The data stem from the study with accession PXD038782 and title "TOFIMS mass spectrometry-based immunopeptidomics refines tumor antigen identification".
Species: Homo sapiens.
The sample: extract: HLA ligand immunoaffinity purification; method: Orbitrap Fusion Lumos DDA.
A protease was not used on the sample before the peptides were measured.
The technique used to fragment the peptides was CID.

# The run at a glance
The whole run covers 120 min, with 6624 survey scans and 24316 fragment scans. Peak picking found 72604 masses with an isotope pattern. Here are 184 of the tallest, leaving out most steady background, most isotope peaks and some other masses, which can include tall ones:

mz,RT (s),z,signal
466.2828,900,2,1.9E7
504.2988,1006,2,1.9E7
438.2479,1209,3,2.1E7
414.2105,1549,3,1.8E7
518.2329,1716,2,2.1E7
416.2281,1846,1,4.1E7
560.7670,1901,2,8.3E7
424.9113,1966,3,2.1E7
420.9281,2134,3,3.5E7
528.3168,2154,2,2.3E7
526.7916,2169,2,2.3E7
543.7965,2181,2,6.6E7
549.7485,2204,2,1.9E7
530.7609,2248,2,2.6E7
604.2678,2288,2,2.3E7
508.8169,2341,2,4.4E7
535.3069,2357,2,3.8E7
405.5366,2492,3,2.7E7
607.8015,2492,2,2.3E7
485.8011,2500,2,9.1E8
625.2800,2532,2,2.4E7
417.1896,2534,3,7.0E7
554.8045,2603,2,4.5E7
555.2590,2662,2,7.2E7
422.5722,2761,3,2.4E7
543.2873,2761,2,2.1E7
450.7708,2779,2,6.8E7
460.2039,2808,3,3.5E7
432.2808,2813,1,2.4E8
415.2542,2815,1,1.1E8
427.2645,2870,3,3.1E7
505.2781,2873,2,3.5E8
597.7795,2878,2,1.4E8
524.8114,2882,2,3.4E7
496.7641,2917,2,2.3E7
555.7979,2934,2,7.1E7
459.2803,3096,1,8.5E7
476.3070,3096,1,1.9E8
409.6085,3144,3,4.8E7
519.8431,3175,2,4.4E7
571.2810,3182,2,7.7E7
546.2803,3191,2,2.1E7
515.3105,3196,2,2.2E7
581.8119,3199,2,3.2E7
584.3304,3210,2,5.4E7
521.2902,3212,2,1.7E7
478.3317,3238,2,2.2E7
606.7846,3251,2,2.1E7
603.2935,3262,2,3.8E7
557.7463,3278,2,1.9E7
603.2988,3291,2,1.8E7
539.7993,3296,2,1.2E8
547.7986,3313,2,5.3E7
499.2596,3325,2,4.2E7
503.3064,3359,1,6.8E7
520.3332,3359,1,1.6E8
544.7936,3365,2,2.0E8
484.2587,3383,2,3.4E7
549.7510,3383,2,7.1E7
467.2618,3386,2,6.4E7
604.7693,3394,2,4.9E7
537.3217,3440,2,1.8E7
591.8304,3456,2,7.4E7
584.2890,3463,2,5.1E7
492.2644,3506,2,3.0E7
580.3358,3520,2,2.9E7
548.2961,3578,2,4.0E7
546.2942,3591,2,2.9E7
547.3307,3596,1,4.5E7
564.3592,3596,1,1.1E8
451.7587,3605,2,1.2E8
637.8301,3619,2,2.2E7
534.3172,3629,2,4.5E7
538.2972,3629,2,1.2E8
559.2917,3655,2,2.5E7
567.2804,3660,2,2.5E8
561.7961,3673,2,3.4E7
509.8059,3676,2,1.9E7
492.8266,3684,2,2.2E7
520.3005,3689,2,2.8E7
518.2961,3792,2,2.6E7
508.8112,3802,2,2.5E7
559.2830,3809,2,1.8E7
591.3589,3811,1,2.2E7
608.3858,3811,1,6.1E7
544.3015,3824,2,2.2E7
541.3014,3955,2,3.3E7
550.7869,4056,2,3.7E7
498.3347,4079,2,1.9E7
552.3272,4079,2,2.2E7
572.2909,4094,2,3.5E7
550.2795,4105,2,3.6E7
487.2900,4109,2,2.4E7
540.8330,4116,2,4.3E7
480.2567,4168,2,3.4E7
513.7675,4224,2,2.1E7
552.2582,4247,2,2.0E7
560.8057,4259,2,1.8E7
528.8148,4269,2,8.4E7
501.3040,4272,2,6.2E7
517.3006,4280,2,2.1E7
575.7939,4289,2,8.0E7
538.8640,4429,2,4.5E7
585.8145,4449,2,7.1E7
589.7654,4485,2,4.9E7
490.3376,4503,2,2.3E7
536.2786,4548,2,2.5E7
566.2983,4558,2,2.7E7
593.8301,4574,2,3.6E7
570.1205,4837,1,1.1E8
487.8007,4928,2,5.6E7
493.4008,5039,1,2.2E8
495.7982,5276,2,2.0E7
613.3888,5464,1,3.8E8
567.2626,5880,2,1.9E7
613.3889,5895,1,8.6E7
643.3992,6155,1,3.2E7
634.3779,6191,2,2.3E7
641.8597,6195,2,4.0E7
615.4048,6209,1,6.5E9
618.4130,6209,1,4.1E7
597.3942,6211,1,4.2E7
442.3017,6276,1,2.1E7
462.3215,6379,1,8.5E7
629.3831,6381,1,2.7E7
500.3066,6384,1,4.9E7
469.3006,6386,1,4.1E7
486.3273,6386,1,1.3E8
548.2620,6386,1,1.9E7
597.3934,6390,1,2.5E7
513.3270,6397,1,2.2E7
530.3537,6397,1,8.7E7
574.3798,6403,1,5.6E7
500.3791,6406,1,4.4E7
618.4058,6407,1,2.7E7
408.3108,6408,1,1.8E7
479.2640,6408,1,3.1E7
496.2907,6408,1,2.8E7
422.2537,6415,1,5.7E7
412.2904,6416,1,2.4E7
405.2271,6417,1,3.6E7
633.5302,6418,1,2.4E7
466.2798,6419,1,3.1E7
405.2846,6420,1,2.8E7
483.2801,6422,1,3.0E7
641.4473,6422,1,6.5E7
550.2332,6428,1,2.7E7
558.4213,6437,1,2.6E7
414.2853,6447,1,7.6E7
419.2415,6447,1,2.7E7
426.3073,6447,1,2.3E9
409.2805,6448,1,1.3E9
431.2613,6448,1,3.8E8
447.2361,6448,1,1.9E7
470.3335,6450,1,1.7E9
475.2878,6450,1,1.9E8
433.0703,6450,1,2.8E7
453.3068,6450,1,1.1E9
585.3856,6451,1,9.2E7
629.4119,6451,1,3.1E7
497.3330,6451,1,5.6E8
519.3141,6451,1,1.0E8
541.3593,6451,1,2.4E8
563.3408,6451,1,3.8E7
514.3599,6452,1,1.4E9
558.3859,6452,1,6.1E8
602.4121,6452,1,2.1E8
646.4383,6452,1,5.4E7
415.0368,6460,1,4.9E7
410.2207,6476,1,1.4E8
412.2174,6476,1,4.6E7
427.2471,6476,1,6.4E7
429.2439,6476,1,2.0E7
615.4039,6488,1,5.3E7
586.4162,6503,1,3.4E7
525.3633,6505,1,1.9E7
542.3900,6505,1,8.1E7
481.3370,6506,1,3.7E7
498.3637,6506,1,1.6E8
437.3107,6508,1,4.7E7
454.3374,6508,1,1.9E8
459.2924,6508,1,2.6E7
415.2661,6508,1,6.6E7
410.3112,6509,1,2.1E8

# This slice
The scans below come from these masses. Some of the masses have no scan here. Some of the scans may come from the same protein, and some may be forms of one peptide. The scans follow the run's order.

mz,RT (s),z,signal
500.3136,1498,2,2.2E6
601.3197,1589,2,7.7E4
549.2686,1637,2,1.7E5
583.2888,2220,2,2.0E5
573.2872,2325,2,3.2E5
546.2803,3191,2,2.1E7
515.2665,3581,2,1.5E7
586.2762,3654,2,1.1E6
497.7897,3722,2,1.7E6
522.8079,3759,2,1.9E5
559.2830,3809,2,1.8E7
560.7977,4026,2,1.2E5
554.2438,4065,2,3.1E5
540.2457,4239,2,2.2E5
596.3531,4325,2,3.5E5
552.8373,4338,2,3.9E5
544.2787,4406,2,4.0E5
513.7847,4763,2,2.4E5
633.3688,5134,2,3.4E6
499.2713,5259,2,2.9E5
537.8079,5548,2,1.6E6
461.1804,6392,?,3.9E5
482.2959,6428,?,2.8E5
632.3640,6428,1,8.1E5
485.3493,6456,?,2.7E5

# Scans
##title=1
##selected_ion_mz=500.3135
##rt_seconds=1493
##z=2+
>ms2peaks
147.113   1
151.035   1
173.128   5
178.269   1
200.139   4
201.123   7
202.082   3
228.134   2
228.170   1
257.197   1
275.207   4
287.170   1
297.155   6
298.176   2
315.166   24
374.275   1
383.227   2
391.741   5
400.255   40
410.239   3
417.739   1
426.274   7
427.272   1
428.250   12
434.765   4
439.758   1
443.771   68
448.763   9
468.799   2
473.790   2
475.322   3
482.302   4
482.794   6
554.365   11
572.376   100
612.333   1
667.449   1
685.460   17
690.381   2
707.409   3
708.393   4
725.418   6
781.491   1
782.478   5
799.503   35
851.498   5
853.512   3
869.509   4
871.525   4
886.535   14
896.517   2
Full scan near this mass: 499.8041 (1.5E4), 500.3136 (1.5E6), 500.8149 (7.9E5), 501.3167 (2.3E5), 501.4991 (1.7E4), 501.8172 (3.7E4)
Assignments:
ion	m/z
y1	147.113
a2	173.128
int NL-CO	200.139
b2	201.123
int SN	202.082
int NL	228.134
int VK	228.170
y2-H2O	257.197
y2	275.207
a3	287.170
b3-H2O	297.155
int PTV	298.176
b3	315.166
y3	374.275
y7-NH3^2	391.741
y7^2	400.255
b4-H2O	410.239
b4	428.250
y8-H2O^2	434.765
y8^2	443.771
y4	475.322
y5-H2O	554.365
y5	572.376
y6-H2O	667.449
y6	685.460
b7-H2O	707.409
b7-NH3	708.393
b7	725.418
y7-H2O	781.491
y7-NH3	782.478
y7	799.503
b8	853.512
y8-NH3	869.509
y8	886.535
Leading candidate: ISNLPTVKK (0.99)

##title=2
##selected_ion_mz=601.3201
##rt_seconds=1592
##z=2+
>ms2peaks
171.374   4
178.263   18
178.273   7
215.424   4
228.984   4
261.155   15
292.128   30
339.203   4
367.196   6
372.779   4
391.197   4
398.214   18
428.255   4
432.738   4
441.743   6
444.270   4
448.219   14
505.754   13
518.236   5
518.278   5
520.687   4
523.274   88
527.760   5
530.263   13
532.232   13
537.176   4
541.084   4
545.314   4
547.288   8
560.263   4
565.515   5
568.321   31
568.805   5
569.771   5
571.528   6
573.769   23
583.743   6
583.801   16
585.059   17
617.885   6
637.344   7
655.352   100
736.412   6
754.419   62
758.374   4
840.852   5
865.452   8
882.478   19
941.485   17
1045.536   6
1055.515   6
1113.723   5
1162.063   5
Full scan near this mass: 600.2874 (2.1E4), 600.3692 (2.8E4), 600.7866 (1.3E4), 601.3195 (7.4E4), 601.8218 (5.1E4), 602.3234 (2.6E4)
Assignments:
ion	m/z
y2	261.155
int YQ	292.128
int VYQ	391.197
y3	398.214
y8-H2O^2	432.738
y8^2	441.743
b4	448.219
y9^2	523.274
b5-NH3	530.263
b5	547.288
y5	568.321
y6-H2O	637.344
y6	655.352
y7-H2O	736.412
y7	754.419
y8-NH3	865.452
y8	882.478
b9	941.485
y9	1045.536
b10	1055.515
Leading candidate: GVYQVSGLHNK (0.99)

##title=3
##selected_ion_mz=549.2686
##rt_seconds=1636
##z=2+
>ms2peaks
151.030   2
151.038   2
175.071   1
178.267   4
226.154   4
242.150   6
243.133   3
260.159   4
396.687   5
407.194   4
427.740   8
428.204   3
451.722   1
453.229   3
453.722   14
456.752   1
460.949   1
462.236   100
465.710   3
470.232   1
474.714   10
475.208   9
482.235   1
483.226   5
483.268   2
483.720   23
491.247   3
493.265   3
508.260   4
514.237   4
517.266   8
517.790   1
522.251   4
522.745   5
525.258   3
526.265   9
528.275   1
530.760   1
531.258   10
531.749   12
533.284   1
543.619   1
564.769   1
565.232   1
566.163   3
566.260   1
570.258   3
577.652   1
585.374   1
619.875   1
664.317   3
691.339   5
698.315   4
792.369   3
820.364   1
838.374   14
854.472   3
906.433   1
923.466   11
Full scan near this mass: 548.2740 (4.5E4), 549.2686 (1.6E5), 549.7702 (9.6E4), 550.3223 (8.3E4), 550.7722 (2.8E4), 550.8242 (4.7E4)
Assignments:
ion	m/z
b2	175.071
int PK	226.154
y2-H2O	242.150
y2-NH3	243.133
y2	260.159
y3	407.194
y7-NH3^2	453.722
y7^2	462.236
b8-H2O^2	474.714
b8-NH3^2	475.208
b8^2	483.720
p-CH4SO^2	517.266
b5	528.275
y4	570.258
b6	691.339
y5	698.315
int PKQYM[Oxidation]Q	792.369
b7-H2O	820.364
b7	838.374
y7-NH3	906.433
y7	923.466
Leading candidate: SSPKQYM[Oxidation]QL (0.99)

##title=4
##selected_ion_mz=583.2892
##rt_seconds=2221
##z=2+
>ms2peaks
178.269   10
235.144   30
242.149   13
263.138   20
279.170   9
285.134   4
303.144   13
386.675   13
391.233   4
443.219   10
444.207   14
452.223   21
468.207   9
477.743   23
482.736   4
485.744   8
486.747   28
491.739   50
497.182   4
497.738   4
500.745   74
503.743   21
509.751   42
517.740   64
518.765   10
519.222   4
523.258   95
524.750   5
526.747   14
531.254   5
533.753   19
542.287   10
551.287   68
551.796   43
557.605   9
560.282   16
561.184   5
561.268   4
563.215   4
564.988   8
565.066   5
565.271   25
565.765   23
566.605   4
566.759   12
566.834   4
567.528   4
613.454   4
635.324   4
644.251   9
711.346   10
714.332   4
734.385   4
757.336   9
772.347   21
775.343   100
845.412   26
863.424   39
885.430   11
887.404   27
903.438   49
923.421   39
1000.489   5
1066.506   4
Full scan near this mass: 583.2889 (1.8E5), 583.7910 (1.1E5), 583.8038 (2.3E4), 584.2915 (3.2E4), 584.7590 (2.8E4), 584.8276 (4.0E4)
Assignments:
ion	m/z
a2	235.144
b2	263.138
y2	279.170
b3	391.233
y7-H2O^2	443.219
b7^2	444.207
y7^2	452.223
int PM[Oxidation]HD	497.182
b8^2	517.740
y8-H2O^2	524.750
y4	531.254
y8^2	533.753
p-CH4SO^2	551.287
b5	635.324
int PM[Oxidation]HDF	644.251
y6-CH4SO	711.346
y6-H2O	757.336
y6	775.343
y7-H2O	885.430
b7	887.404
y7	903.438
y8	1066.506
Leading candidate: VYKPM[Oxidation]HDFL (0.99)

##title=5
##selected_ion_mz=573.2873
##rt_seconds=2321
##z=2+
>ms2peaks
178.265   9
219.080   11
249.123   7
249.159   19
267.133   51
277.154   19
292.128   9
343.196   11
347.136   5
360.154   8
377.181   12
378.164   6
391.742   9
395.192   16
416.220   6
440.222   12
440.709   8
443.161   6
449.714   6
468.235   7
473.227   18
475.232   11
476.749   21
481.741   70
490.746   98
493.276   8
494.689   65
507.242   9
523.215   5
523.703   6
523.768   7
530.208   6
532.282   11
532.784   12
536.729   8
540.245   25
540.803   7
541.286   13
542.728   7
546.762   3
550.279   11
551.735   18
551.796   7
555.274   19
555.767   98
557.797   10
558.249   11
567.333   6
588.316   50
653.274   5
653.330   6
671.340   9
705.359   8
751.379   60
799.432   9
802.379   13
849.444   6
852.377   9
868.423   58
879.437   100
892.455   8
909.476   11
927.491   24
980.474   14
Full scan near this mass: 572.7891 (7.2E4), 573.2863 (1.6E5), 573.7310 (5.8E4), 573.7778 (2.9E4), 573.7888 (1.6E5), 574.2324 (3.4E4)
Assignments:
ion	m/z
b2	219.080
y2-H2O	249.123
int IY-CO	249.159
y2	267.133
int IY	277.154
int YQ	292.128
b3	347.136
y3-H2O	377.181
y3-NH3	378.164
y3	395.192
b7^2	440.222
b4	475.232
b8-H2O^2	481.741
b8^2	490.746
y4-H2O	540.245
p-CH4SO^2	541.286
y4	558.249
b5	588.316
y5-H2O	653.330
y5	671.340
b6	751.379
y6	799.432
b7	879.437
y7-H2O	909.476
y7	927.491
Leading candidate: AM[Oxidation]QKIYQTF (0.99)

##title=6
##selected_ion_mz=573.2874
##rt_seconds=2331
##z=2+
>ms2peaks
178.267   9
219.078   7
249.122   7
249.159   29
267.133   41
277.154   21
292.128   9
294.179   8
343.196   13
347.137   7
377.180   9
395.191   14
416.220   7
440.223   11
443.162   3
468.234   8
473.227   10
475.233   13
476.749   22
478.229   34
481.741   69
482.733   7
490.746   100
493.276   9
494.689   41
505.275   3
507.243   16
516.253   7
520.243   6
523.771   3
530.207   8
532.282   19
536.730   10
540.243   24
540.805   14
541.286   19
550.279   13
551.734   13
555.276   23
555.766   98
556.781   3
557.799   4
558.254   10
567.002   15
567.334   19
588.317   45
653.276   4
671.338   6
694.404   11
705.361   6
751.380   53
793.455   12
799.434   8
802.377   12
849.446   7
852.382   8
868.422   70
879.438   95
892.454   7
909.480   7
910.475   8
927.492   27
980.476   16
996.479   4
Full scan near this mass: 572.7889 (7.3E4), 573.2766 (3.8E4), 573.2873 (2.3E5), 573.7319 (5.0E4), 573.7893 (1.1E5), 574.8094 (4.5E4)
The same precursor as scan 5 and at about the same time. Recurring here: scan 5's b7^2, b8^2, y2, y3, y4, y5, y6 and y7.
Assignments:
ion	m/z
b2	219.078
y2-H2O	249.122
int IY-CO	249.159
y2	267.133
int IY	277.154
int YQ	292.128
b3	347.137
y3-H2O	377.180
y3	395.191
b7^2	440.223
b4	475.233
b8-H2O^2	481.741
b8^2	490.746
y4-H2O	540.243
p-CH4SO^2	541.286
y4	558.254
b5	588.317
y5	671.338
b6	751.380
y6	799.434
b7	879.438
y7-H2O	909.480
y7	927.492
b8	980.476
Leading candidate: AM[Oxidation]QKIYQTF (0.99)

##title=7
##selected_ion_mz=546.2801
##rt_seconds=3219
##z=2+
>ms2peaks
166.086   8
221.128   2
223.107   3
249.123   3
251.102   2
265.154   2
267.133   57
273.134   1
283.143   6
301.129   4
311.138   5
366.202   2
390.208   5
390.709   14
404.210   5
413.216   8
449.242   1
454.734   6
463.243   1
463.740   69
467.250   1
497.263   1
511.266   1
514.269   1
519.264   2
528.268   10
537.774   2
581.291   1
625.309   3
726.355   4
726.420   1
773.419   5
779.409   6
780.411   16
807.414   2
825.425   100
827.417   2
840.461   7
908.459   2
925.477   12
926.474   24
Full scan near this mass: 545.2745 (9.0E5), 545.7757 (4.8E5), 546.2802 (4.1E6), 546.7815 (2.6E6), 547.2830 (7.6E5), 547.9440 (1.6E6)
Assignments:
ion	m/z
y1	166.086
y2-H2O	249.123
y2	267.133
a2	273.134
b2	301.129
y3	366.202
b7-H2O^2	404.210
b7^2	413.216
y4-H2O	449.242
b8-H2O^2	454.734
b8^2	463.740
y4	467.250
b4	511.266
y5	581.291
b5	625.309
b6	726.355
y7-H2O	773.419
b7-H2O	807.414
b7	825.425
b8-H2O	908.459
b8	926.474
Leading candidate: HYPLNTVTF (0.99)

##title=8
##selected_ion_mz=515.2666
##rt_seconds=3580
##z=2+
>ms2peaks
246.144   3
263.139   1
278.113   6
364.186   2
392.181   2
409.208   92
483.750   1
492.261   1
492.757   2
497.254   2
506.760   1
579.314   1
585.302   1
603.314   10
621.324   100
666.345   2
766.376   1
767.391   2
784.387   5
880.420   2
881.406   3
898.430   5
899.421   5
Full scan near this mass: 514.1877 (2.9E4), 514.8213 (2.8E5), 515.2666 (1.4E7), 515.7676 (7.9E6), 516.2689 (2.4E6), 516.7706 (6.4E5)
Assignments:
ion	m/z
y2	246.144
b2	263.139
int YN	278.113
b3	364.186
y3-NH3	392.181
y3	409.208
y5	579.314
b6-H2O	603.314
b6	621.324
y6	666.345
b7-H2O	766.376
y7	767.391
b7	784.387
b8-H2O	880.420
b8-NH3	881.406
b8	898.430
Leading candidate: VYTSGIYNI (0.99)

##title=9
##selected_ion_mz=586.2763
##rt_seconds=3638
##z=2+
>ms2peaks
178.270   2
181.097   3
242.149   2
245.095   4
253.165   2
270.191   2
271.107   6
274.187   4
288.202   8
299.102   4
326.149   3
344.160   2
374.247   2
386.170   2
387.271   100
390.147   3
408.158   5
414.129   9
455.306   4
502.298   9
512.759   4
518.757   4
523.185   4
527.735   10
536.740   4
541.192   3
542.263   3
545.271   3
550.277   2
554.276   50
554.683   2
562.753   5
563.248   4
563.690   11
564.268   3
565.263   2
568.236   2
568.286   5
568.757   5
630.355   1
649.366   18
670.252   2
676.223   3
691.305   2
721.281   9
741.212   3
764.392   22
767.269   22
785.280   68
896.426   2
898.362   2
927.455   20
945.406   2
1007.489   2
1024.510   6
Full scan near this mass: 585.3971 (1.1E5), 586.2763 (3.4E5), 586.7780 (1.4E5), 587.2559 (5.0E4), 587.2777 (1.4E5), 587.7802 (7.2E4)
Assignments:
ion	m/z
b2-CH4SO	181.097
b2	245.095
int IR	270.191
y2	274.187
b3-CH4SO	344.160
y3	387.271
b3-H2O	390.147
b3	408.158
y4	502.298
y8^2	512.759
b4	523.185
b8^2	527.735
int YDFD	541.192
p-CH4SO^2	554.276
y5	649.366
b5	670.252
b6-CH4SO	721.281
y6	764.392
b6-H2O	767.269
b6	785.280
b7	898.362
y7	927.455
y8-NH3	1007.489
y8	1024.510
Leading candidate: M[Oxidation]PYDFDIRV (0.99)

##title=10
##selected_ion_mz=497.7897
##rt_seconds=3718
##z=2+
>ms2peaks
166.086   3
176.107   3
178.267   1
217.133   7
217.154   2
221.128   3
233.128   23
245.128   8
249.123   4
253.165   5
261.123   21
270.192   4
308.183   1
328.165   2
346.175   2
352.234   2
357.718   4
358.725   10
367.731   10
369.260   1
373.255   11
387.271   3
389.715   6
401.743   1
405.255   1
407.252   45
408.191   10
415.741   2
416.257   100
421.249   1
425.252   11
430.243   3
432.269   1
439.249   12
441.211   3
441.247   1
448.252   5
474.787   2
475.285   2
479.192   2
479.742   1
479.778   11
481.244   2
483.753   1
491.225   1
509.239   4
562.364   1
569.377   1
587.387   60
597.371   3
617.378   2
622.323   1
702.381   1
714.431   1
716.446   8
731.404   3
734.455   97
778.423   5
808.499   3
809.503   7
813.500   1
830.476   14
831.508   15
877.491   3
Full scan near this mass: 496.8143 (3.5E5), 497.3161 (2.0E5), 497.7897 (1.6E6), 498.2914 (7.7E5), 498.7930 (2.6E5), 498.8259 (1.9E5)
Assignments:
ion	m/z
int PF-CO	217.133
y2	217.154
int FT-CO	221.128
a2	233.128
int PF	245.128
int FT	249.123
b2	261.123
int LR	270.192
int PFT-H2O	328.165
int PFT	346.175
y6-H2O^2	358.725
y6^2	367.731
int LRV	369.260
y3	373.255
b6^2	389.715
y7-H2O^2	407.252
b3	408.191
y7^2	416.257
b7-H2O^2	430.243
b7^2	439.249
a4	481.244
b4-H2O	491.225
b4	509.239
y5-H2O	569.377
y5	587.387
b5	622.323
int PFTLRV	714.431
y6-H2O	716.446
y6	734.455
b6	778.423
y7-H2O	813.500
y7	831.508
b7	877.491
Leading candidate: YPFTLRVV (0.99)

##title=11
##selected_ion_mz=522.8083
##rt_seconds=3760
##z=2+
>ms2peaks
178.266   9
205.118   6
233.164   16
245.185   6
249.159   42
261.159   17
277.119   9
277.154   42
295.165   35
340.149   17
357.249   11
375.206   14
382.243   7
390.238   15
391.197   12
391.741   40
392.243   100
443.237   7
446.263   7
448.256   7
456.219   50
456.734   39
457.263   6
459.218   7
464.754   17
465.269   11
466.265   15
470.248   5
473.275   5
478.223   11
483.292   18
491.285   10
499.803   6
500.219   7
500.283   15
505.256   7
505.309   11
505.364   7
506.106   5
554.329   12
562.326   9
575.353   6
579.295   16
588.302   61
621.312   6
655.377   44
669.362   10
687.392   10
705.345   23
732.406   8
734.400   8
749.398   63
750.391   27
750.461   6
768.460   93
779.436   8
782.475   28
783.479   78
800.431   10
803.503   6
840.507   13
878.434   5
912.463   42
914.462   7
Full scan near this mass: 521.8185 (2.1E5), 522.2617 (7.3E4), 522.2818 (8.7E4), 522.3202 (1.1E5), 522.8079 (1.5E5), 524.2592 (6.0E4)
Assignments:
ion	m/z
y2	245.185
a2	249.159
b2	277.154
y3	382.243
b3	390.238
b8-H2O^2	448.256
b8^2	457.263
y8^2	466.265
b4-H2O	473.275
y4	483.292
b4	491.285
y5	554.329
b5	562.326
y6	655.377
y7	768.460
b7	800.431
Leading candidate: LYLTATHLL (0.85); or LYLTATHLI (0.15)
These differ only by I and L, which have the same mass.
Another precursor seems to contribute: KVM[Oxidation]GFGLYL (2+, m/z 522.28): y2 295.165, b3 375.206, y4 465.269, b5 579.295, y6 669.362, b7 749.398, b8 912.463

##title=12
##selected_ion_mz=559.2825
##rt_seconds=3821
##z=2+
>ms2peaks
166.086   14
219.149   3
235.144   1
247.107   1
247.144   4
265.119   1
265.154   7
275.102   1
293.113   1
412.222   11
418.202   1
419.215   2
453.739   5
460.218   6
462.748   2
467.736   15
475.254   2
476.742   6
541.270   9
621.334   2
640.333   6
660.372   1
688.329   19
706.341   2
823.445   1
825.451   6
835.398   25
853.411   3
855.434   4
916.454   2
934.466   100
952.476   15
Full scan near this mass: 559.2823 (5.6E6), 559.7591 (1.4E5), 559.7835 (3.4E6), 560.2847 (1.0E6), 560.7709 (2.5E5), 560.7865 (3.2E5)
Assignments:
ion	m/z
y1	166.086
y2-H2O	247.144
a2	265.119
y2	265.154
b2-H2O	275.102
b2	293.113
y3	412.222
b7-H2O^2	418.202
b4-H2O	460.218
b8-H2O^2	467.736
int VEFV	475.254
b8^2	476.742
y4	541.270
y5	640.333
b6-H2O	688.329
b6	706.341
y7	825.451
b7-H2O	835.398
b7	853.411
b8-H2O	934.466
b8	952.476
Leading candidate: EYGKVEFVF (0.99)

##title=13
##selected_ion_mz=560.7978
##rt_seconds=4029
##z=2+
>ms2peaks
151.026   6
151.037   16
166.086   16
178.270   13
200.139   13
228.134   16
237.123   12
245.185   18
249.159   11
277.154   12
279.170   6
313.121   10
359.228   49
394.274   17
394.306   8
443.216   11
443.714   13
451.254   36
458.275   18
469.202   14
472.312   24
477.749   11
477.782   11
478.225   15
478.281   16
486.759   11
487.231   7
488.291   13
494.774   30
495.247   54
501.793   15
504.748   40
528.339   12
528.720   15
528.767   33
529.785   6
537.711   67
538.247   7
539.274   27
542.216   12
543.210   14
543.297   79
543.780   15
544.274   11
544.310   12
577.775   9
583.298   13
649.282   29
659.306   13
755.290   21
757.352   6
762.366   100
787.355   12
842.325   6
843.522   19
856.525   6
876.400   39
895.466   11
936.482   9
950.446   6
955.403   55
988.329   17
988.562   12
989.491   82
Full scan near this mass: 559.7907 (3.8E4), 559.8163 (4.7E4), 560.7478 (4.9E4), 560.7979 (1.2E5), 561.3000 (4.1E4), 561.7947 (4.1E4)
Assignments:
ion	m/z
y2	245.185
y3	359.228
y4	472.312
b5	649.282
b6	762.366
b7	876.400
b8	989.491
Leading candidate: VYEEQINIL (0.95)

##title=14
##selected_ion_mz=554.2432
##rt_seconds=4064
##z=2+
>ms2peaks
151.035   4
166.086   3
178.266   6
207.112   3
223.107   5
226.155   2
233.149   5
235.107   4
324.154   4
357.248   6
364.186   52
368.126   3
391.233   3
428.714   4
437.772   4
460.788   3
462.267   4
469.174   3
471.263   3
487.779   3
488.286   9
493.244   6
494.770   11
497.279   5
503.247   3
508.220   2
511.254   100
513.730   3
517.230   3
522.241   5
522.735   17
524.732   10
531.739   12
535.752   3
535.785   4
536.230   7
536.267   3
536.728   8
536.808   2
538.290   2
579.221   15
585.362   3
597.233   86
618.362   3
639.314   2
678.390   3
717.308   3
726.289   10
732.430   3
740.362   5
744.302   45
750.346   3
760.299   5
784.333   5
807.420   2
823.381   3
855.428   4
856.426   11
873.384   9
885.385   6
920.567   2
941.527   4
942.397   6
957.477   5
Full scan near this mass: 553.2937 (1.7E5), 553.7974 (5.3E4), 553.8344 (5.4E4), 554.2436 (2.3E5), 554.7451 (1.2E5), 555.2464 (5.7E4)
Assignments:
ion	m/z
y1	166.086
y3	364.186
b3	368.126
b4	469.174
y4-H2O	493.244
y4	511.254
p-CH4SO^2	522.241
b5-H2O	579.221
b5	597.233
y5	639.314
b6-H2O	726.289
y6	740.362
b6	744.302
b8	942.397
Leading candidate: GYM[Oxidation]TQFPTF (0.99)

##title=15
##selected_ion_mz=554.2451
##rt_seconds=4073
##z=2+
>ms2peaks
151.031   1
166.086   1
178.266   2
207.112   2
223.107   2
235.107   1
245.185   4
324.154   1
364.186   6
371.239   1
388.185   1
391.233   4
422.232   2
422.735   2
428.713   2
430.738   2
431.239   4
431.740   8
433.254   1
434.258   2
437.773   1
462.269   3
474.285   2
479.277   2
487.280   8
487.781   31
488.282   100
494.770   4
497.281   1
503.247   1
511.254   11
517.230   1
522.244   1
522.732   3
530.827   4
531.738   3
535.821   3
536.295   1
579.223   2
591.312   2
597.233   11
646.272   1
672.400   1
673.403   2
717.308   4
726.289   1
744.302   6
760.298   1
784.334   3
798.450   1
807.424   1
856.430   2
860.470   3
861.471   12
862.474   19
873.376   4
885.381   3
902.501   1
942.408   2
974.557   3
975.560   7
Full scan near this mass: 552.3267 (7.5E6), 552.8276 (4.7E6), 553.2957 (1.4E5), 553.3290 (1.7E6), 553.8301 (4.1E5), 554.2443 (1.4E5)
The same precursor as scan 14 and at about the same time. Shared peaks include that scan's b5, b6, b8, y1, y3 and y4.
Assignments:
ion	m/z
y1	166.086
y3	364.186
y4	511.254
p-CH4SO^2	522.244
b5-H2O	579.223
b5	597.233
b6-H2O	726.289
b6	744.302
b8	942.408
Leading candidate: GYM[Oxidation]TQFPTF (0.90)

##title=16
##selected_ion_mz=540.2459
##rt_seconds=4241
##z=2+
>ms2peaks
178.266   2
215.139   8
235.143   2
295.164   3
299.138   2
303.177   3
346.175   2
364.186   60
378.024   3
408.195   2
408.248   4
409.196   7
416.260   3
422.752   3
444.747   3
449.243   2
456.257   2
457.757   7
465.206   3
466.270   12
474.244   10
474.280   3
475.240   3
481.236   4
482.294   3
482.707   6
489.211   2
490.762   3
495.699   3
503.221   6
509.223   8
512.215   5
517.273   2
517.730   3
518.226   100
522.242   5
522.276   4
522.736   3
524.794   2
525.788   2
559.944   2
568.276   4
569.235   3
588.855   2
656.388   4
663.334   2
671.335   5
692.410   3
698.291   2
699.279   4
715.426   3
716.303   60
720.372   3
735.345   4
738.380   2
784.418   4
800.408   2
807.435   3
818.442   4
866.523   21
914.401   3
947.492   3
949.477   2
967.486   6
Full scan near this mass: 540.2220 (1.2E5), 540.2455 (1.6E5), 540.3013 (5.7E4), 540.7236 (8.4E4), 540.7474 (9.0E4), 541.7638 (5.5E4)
Assignments:
ion	m/z
a2	299.138
y3-H2O	346.175
y3	364.186
b4	512.215
y5	568.276
b5	569.235
b6-H2O	698.291
b6-NH3	699.279
b6	716.303
y7-H2O	735.345
b8	914.401
Leading candidate: YYGQGFPTF (0.99)

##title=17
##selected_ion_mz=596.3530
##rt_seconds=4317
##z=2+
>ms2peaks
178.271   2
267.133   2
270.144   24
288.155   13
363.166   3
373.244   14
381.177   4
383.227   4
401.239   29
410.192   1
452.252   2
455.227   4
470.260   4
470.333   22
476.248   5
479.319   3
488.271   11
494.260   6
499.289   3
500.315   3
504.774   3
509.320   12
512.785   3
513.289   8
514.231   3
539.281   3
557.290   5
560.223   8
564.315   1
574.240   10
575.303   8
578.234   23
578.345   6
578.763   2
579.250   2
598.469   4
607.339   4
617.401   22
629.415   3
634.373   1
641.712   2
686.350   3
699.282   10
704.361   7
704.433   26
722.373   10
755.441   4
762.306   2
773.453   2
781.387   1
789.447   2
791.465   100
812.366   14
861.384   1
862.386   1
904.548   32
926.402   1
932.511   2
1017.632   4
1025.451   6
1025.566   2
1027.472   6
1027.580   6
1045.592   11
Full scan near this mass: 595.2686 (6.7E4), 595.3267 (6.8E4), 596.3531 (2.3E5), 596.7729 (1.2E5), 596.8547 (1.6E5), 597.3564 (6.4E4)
Assignments:
ion	m/z
b3-H2O	270.144
b3	288.155
a4	373.244
b4-H2O	383.227
b4	401.239
b5-H2O	470.260
y4	470.333
b5	488.271
y9-H2O^2	500.315
y9^2	509.320
b6-H2O	557.290
b6	575.303
y5	617.401
b7-H2O	704.361
y6	704.433
b7	722.373
y7-H2O	773.453
y7	791.465
y8	904.548
b9	932.511
y9	1017.632
b10-H2O	1027.580
b10	1045.592
Leading candidate: SSLISSFPLLK (0.99)

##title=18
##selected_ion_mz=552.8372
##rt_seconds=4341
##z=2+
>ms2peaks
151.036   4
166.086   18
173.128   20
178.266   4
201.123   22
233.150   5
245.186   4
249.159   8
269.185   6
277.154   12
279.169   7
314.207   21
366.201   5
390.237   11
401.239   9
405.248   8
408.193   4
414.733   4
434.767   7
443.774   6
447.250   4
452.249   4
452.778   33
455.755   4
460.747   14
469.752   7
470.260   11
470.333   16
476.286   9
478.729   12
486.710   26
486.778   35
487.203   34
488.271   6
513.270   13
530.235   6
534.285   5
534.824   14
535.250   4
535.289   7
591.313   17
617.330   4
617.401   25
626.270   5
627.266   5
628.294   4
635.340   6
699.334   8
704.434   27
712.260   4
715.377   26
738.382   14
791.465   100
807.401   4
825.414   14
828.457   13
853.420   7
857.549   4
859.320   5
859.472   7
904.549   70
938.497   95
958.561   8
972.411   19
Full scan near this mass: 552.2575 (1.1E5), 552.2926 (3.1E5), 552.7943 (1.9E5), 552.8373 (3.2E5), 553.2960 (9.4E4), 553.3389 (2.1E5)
Relative to scan 17, this peptide measures about 87.03 Da lighter. The peaks in common include scan 17's y4, y5, y6, y7 and y8. Shifted by that mass: that scan's b3 to 201.123 (b2 here), b4 to 314.207 (b3 here), b5 to 401.239 (b4 here), b6 to 488.271 (b5 here), b7 to 635.340 (b6 here).
Assignments:
ion	m/z
a2	173.128
b2	201.123
b3	314.207
b4	401.239
y8-H2O^2	443.774
y8^2	452.778
b5-H2O	470.260
y4	470.333
b5	488.271
b6-H2O	617.330
y5	617.401
b6	635.340
y6	704.434
y7	791.465
y8	904.549
b9	958.561
Leading candidate: SLISSFPLLK (0.99)

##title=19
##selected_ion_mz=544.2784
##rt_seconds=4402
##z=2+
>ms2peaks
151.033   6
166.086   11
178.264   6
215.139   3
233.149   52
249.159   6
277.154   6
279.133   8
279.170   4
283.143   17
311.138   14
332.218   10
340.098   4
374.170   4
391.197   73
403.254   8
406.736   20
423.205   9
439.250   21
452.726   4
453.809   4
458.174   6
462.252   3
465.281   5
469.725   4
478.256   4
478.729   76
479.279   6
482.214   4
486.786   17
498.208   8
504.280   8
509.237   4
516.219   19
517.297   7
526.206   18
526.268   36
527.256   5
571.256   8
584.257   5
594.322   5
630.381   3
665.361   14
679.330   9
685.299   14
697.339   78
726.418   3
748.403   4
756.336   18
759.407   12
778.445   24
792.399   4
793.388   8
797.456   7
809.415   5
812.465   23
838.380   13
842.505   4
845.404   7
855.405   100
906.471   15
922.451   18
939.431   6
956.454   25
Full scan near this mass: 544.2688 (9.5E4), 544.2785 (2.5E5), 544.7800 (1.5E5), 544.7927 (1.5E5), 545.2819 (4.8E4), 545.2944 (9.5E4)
Assignments:
ion	m/z
y2-H2O	215.139
y2	233.149
a2	283.143
b2	311.138
y3	332.218
y4	403.254
b3	458.174
y5	517.297
b4	571.256
y6	630.381
b5	685.299
b6	756.336
y7-H2O	759.407
b7-NH3	838.380
b7	855.405
b8-NH3	939.431
b8	956.454
Leading candidate: FYM[Oxidation]INAVTL (0.99)

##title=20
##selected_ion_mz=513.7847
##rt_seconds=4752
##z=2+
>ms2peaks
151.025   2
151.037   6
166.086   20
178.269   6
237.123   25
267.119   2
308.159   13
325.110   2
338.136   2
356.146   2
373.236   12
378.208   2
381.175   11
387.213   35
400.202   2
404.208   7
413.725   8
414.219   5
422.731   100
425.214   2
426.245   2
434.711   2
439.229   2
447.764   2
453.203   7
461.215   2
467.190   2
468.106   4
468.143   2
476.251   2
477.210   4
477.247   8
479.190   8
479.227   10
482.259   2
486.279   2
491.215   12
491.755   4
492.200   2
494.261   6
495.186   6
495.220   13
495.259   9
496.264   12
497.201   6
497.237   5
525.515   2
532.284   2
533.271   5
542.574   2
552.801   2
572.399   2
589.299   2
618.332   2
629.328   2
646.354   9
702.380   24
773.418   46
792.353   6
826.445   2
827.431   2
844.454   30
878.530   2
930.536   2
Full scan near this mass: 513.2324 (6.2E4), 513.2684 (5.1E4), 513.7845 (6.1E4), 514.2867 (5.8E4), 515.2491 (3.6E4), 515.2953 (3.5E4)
Assignments: no assignments
Leading candidate: no reliable match

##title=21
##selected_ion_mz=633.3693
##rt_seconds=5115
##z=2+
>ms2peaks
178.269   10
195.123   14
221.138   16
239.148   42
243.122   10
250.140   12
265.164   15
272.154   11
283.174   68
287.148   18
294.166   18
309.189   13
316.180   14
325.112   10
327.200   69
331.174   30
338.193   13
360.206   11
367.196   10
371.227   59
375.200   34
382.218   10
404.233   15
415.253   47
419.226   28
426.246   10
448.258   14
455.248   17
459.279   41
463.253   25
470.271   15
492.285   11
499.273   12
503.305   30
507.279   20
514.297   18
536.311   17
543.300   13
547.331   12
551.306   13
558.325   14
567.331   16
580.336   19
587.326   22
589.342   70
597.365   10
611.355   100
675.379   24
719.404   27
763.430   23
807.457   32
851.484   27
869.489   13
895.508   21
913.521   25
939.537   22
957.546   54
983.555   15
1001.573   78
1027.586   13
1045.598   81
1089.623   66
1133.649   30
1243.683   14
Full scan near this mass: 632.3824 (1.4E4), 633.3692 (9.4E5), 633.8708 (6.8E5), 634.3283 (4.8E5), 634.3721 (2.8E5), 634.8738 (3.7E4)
Assignments: no assignments
Leading candidate: no reliable match

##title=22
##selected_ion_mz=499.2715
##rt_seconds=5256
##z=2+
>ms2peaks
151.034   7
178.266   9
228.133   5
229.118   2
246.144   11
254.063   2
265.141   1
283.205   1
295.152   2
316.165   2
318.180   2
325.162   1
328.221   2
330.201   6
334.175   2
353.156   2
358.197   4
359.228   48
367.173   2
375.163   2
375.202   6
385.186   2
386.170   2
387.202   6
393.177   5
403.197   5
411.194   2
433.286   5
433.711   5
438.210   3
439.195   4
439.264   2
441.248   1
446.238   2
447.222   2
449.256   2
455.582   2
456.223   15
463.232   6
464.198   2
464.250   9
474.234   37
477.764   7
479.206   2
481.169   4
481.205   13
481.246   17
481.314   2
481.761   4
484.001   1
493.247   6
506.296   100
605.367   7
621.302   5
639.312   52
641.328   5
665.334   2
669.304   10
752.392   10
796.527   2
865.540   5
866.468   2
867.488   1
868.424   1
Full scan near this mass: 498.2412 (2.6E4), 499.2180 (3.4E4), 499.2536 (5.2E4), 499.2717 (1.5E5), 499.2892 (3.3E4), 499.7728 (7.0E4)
Assignments:
ion	m/z
y2-H2O	228.133
y2-NH3	229.118
y2	246.144
int SFV-H2O	316.165
int SFV	334.175
y3	359.228
b4-H2O	375.163
int FLN	375.202
b4	393.177
b5-H2O	474.234
int SFVF	481.246
y4	506.296
y5	605.367
b6-H2O	621.302
b6	639.312
b7	752.392
Leading candidate: ASSFVFLNL (0.98)

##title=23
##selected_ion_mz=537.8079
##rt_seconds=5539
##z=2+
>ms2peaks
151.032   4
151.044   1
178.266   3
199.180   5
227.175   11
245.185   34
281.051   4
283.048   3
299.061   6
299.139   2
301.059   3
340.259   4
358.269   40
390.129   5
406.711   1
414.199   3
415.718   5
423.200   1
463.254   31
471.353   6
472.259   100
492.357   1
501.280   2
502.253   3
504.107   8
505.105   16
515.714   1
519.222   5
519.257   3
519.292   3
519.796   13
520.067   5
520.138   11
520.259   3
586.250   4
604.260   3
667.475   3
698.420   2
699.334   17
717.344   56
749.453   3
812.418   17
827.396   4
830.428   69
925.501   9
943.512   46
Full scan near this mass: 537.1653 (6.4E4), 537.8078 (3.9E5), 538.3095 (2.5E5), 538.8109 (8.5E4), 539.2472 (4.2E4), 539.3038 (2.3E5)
Assignments:
ion	m/z
y2-H2O	227.175
y2	245.185
y3-H2O	340.259
y3	358.269
b3-H2O	390.129
y4	471.353
b5-H2O	586.250
b5	604.260
y6	667.475
b6-H2O	699.334
b6	717.344
b7-H2O	812.418
b7	830.428
b8-H2O	925.501
b8	943.512
Leading candidate: EYDPVIILI (0.99)

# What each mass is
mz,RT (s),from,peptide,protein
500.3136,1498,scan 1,ISNLPTVKK,GSTA1 (or a close relative)
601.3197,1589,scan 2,GVYQVSGLHNK,TNS1
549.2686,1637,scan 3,SSPKQYM[Oxidation]QL,SURF4
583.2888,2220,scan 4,VYKPM[Oxidation]HDFL,SURF4
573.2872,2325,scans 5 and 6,AM[Oxidation]QKIYQTF,NUP58
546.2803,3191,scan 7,HYPLNTVTF,TNS1
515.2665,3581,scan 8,VYTSGIYNI,TNS1
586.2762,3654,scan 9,M[Oxidation]PYDFDIRV,SULF1
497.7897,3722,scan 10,YPFTLRVV,USP32 (or a close relative)
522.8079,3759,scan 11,LYLTATHLL,MTMR6 (or a close relative)
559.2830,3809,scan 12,EYGKVEFVF,TNS1
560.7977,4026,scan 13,VYEEQINIL,MYO5B
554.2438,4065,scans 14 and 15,GYM[Oxidation]TQFPTF,RFC1
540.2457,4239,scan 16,YYGQGFPTF,DOCK1
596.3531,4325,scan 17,SSLISSFPLLK,GSTA1 (or a close relative)
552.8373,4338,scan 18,SLISSFPLLK,GSTA1 (or a close relative)
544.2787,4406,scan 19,FYM[Oxidation]INAVTL,MYO5B
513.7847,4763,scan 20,unassigned,-
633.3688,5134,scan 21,"likely an ethoxylated polymer, one of a series 44.026 Da apart in neutral mass",-
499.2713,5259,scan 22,ASSFVFLNL,SURF4
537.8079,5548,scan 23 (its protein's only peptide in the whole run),EYDPVIILI,ARV1 (rests on one peptide)
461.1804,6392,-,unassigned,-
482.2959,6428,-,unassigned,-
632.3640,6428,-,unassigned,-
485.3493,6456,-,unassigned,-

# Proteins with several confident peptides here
- Scans 1, 17 and 18: 3 peptides of Glutathione S-transferase A1 (GSTA1, P08263). These scans cover residues 172-182 and 188-196 of its 222 residues. Each could also come from a close relative.
- Scans 2, 7, 8 and 12: 4 peptides of Tensin-1 (TNS1, Q9HBL0). These scans cover residues 341-349, 421-429, 1356-1366 and 1764-1772 of its 1839 residues.
- Scans 3, 4 and 22: 3 peptides of Surfeit locus protein 4 (SURF4, O15260). These scans cover residues 66-74, 151-159 and 227-235 of its 269 residues.
- Scans 13 and 19: 2 peptides of Unconventional myosin-Vb (MYO5B, Q9ULV0). These scans cover residues 572-580 and 1686-1694 of its 1848 residues.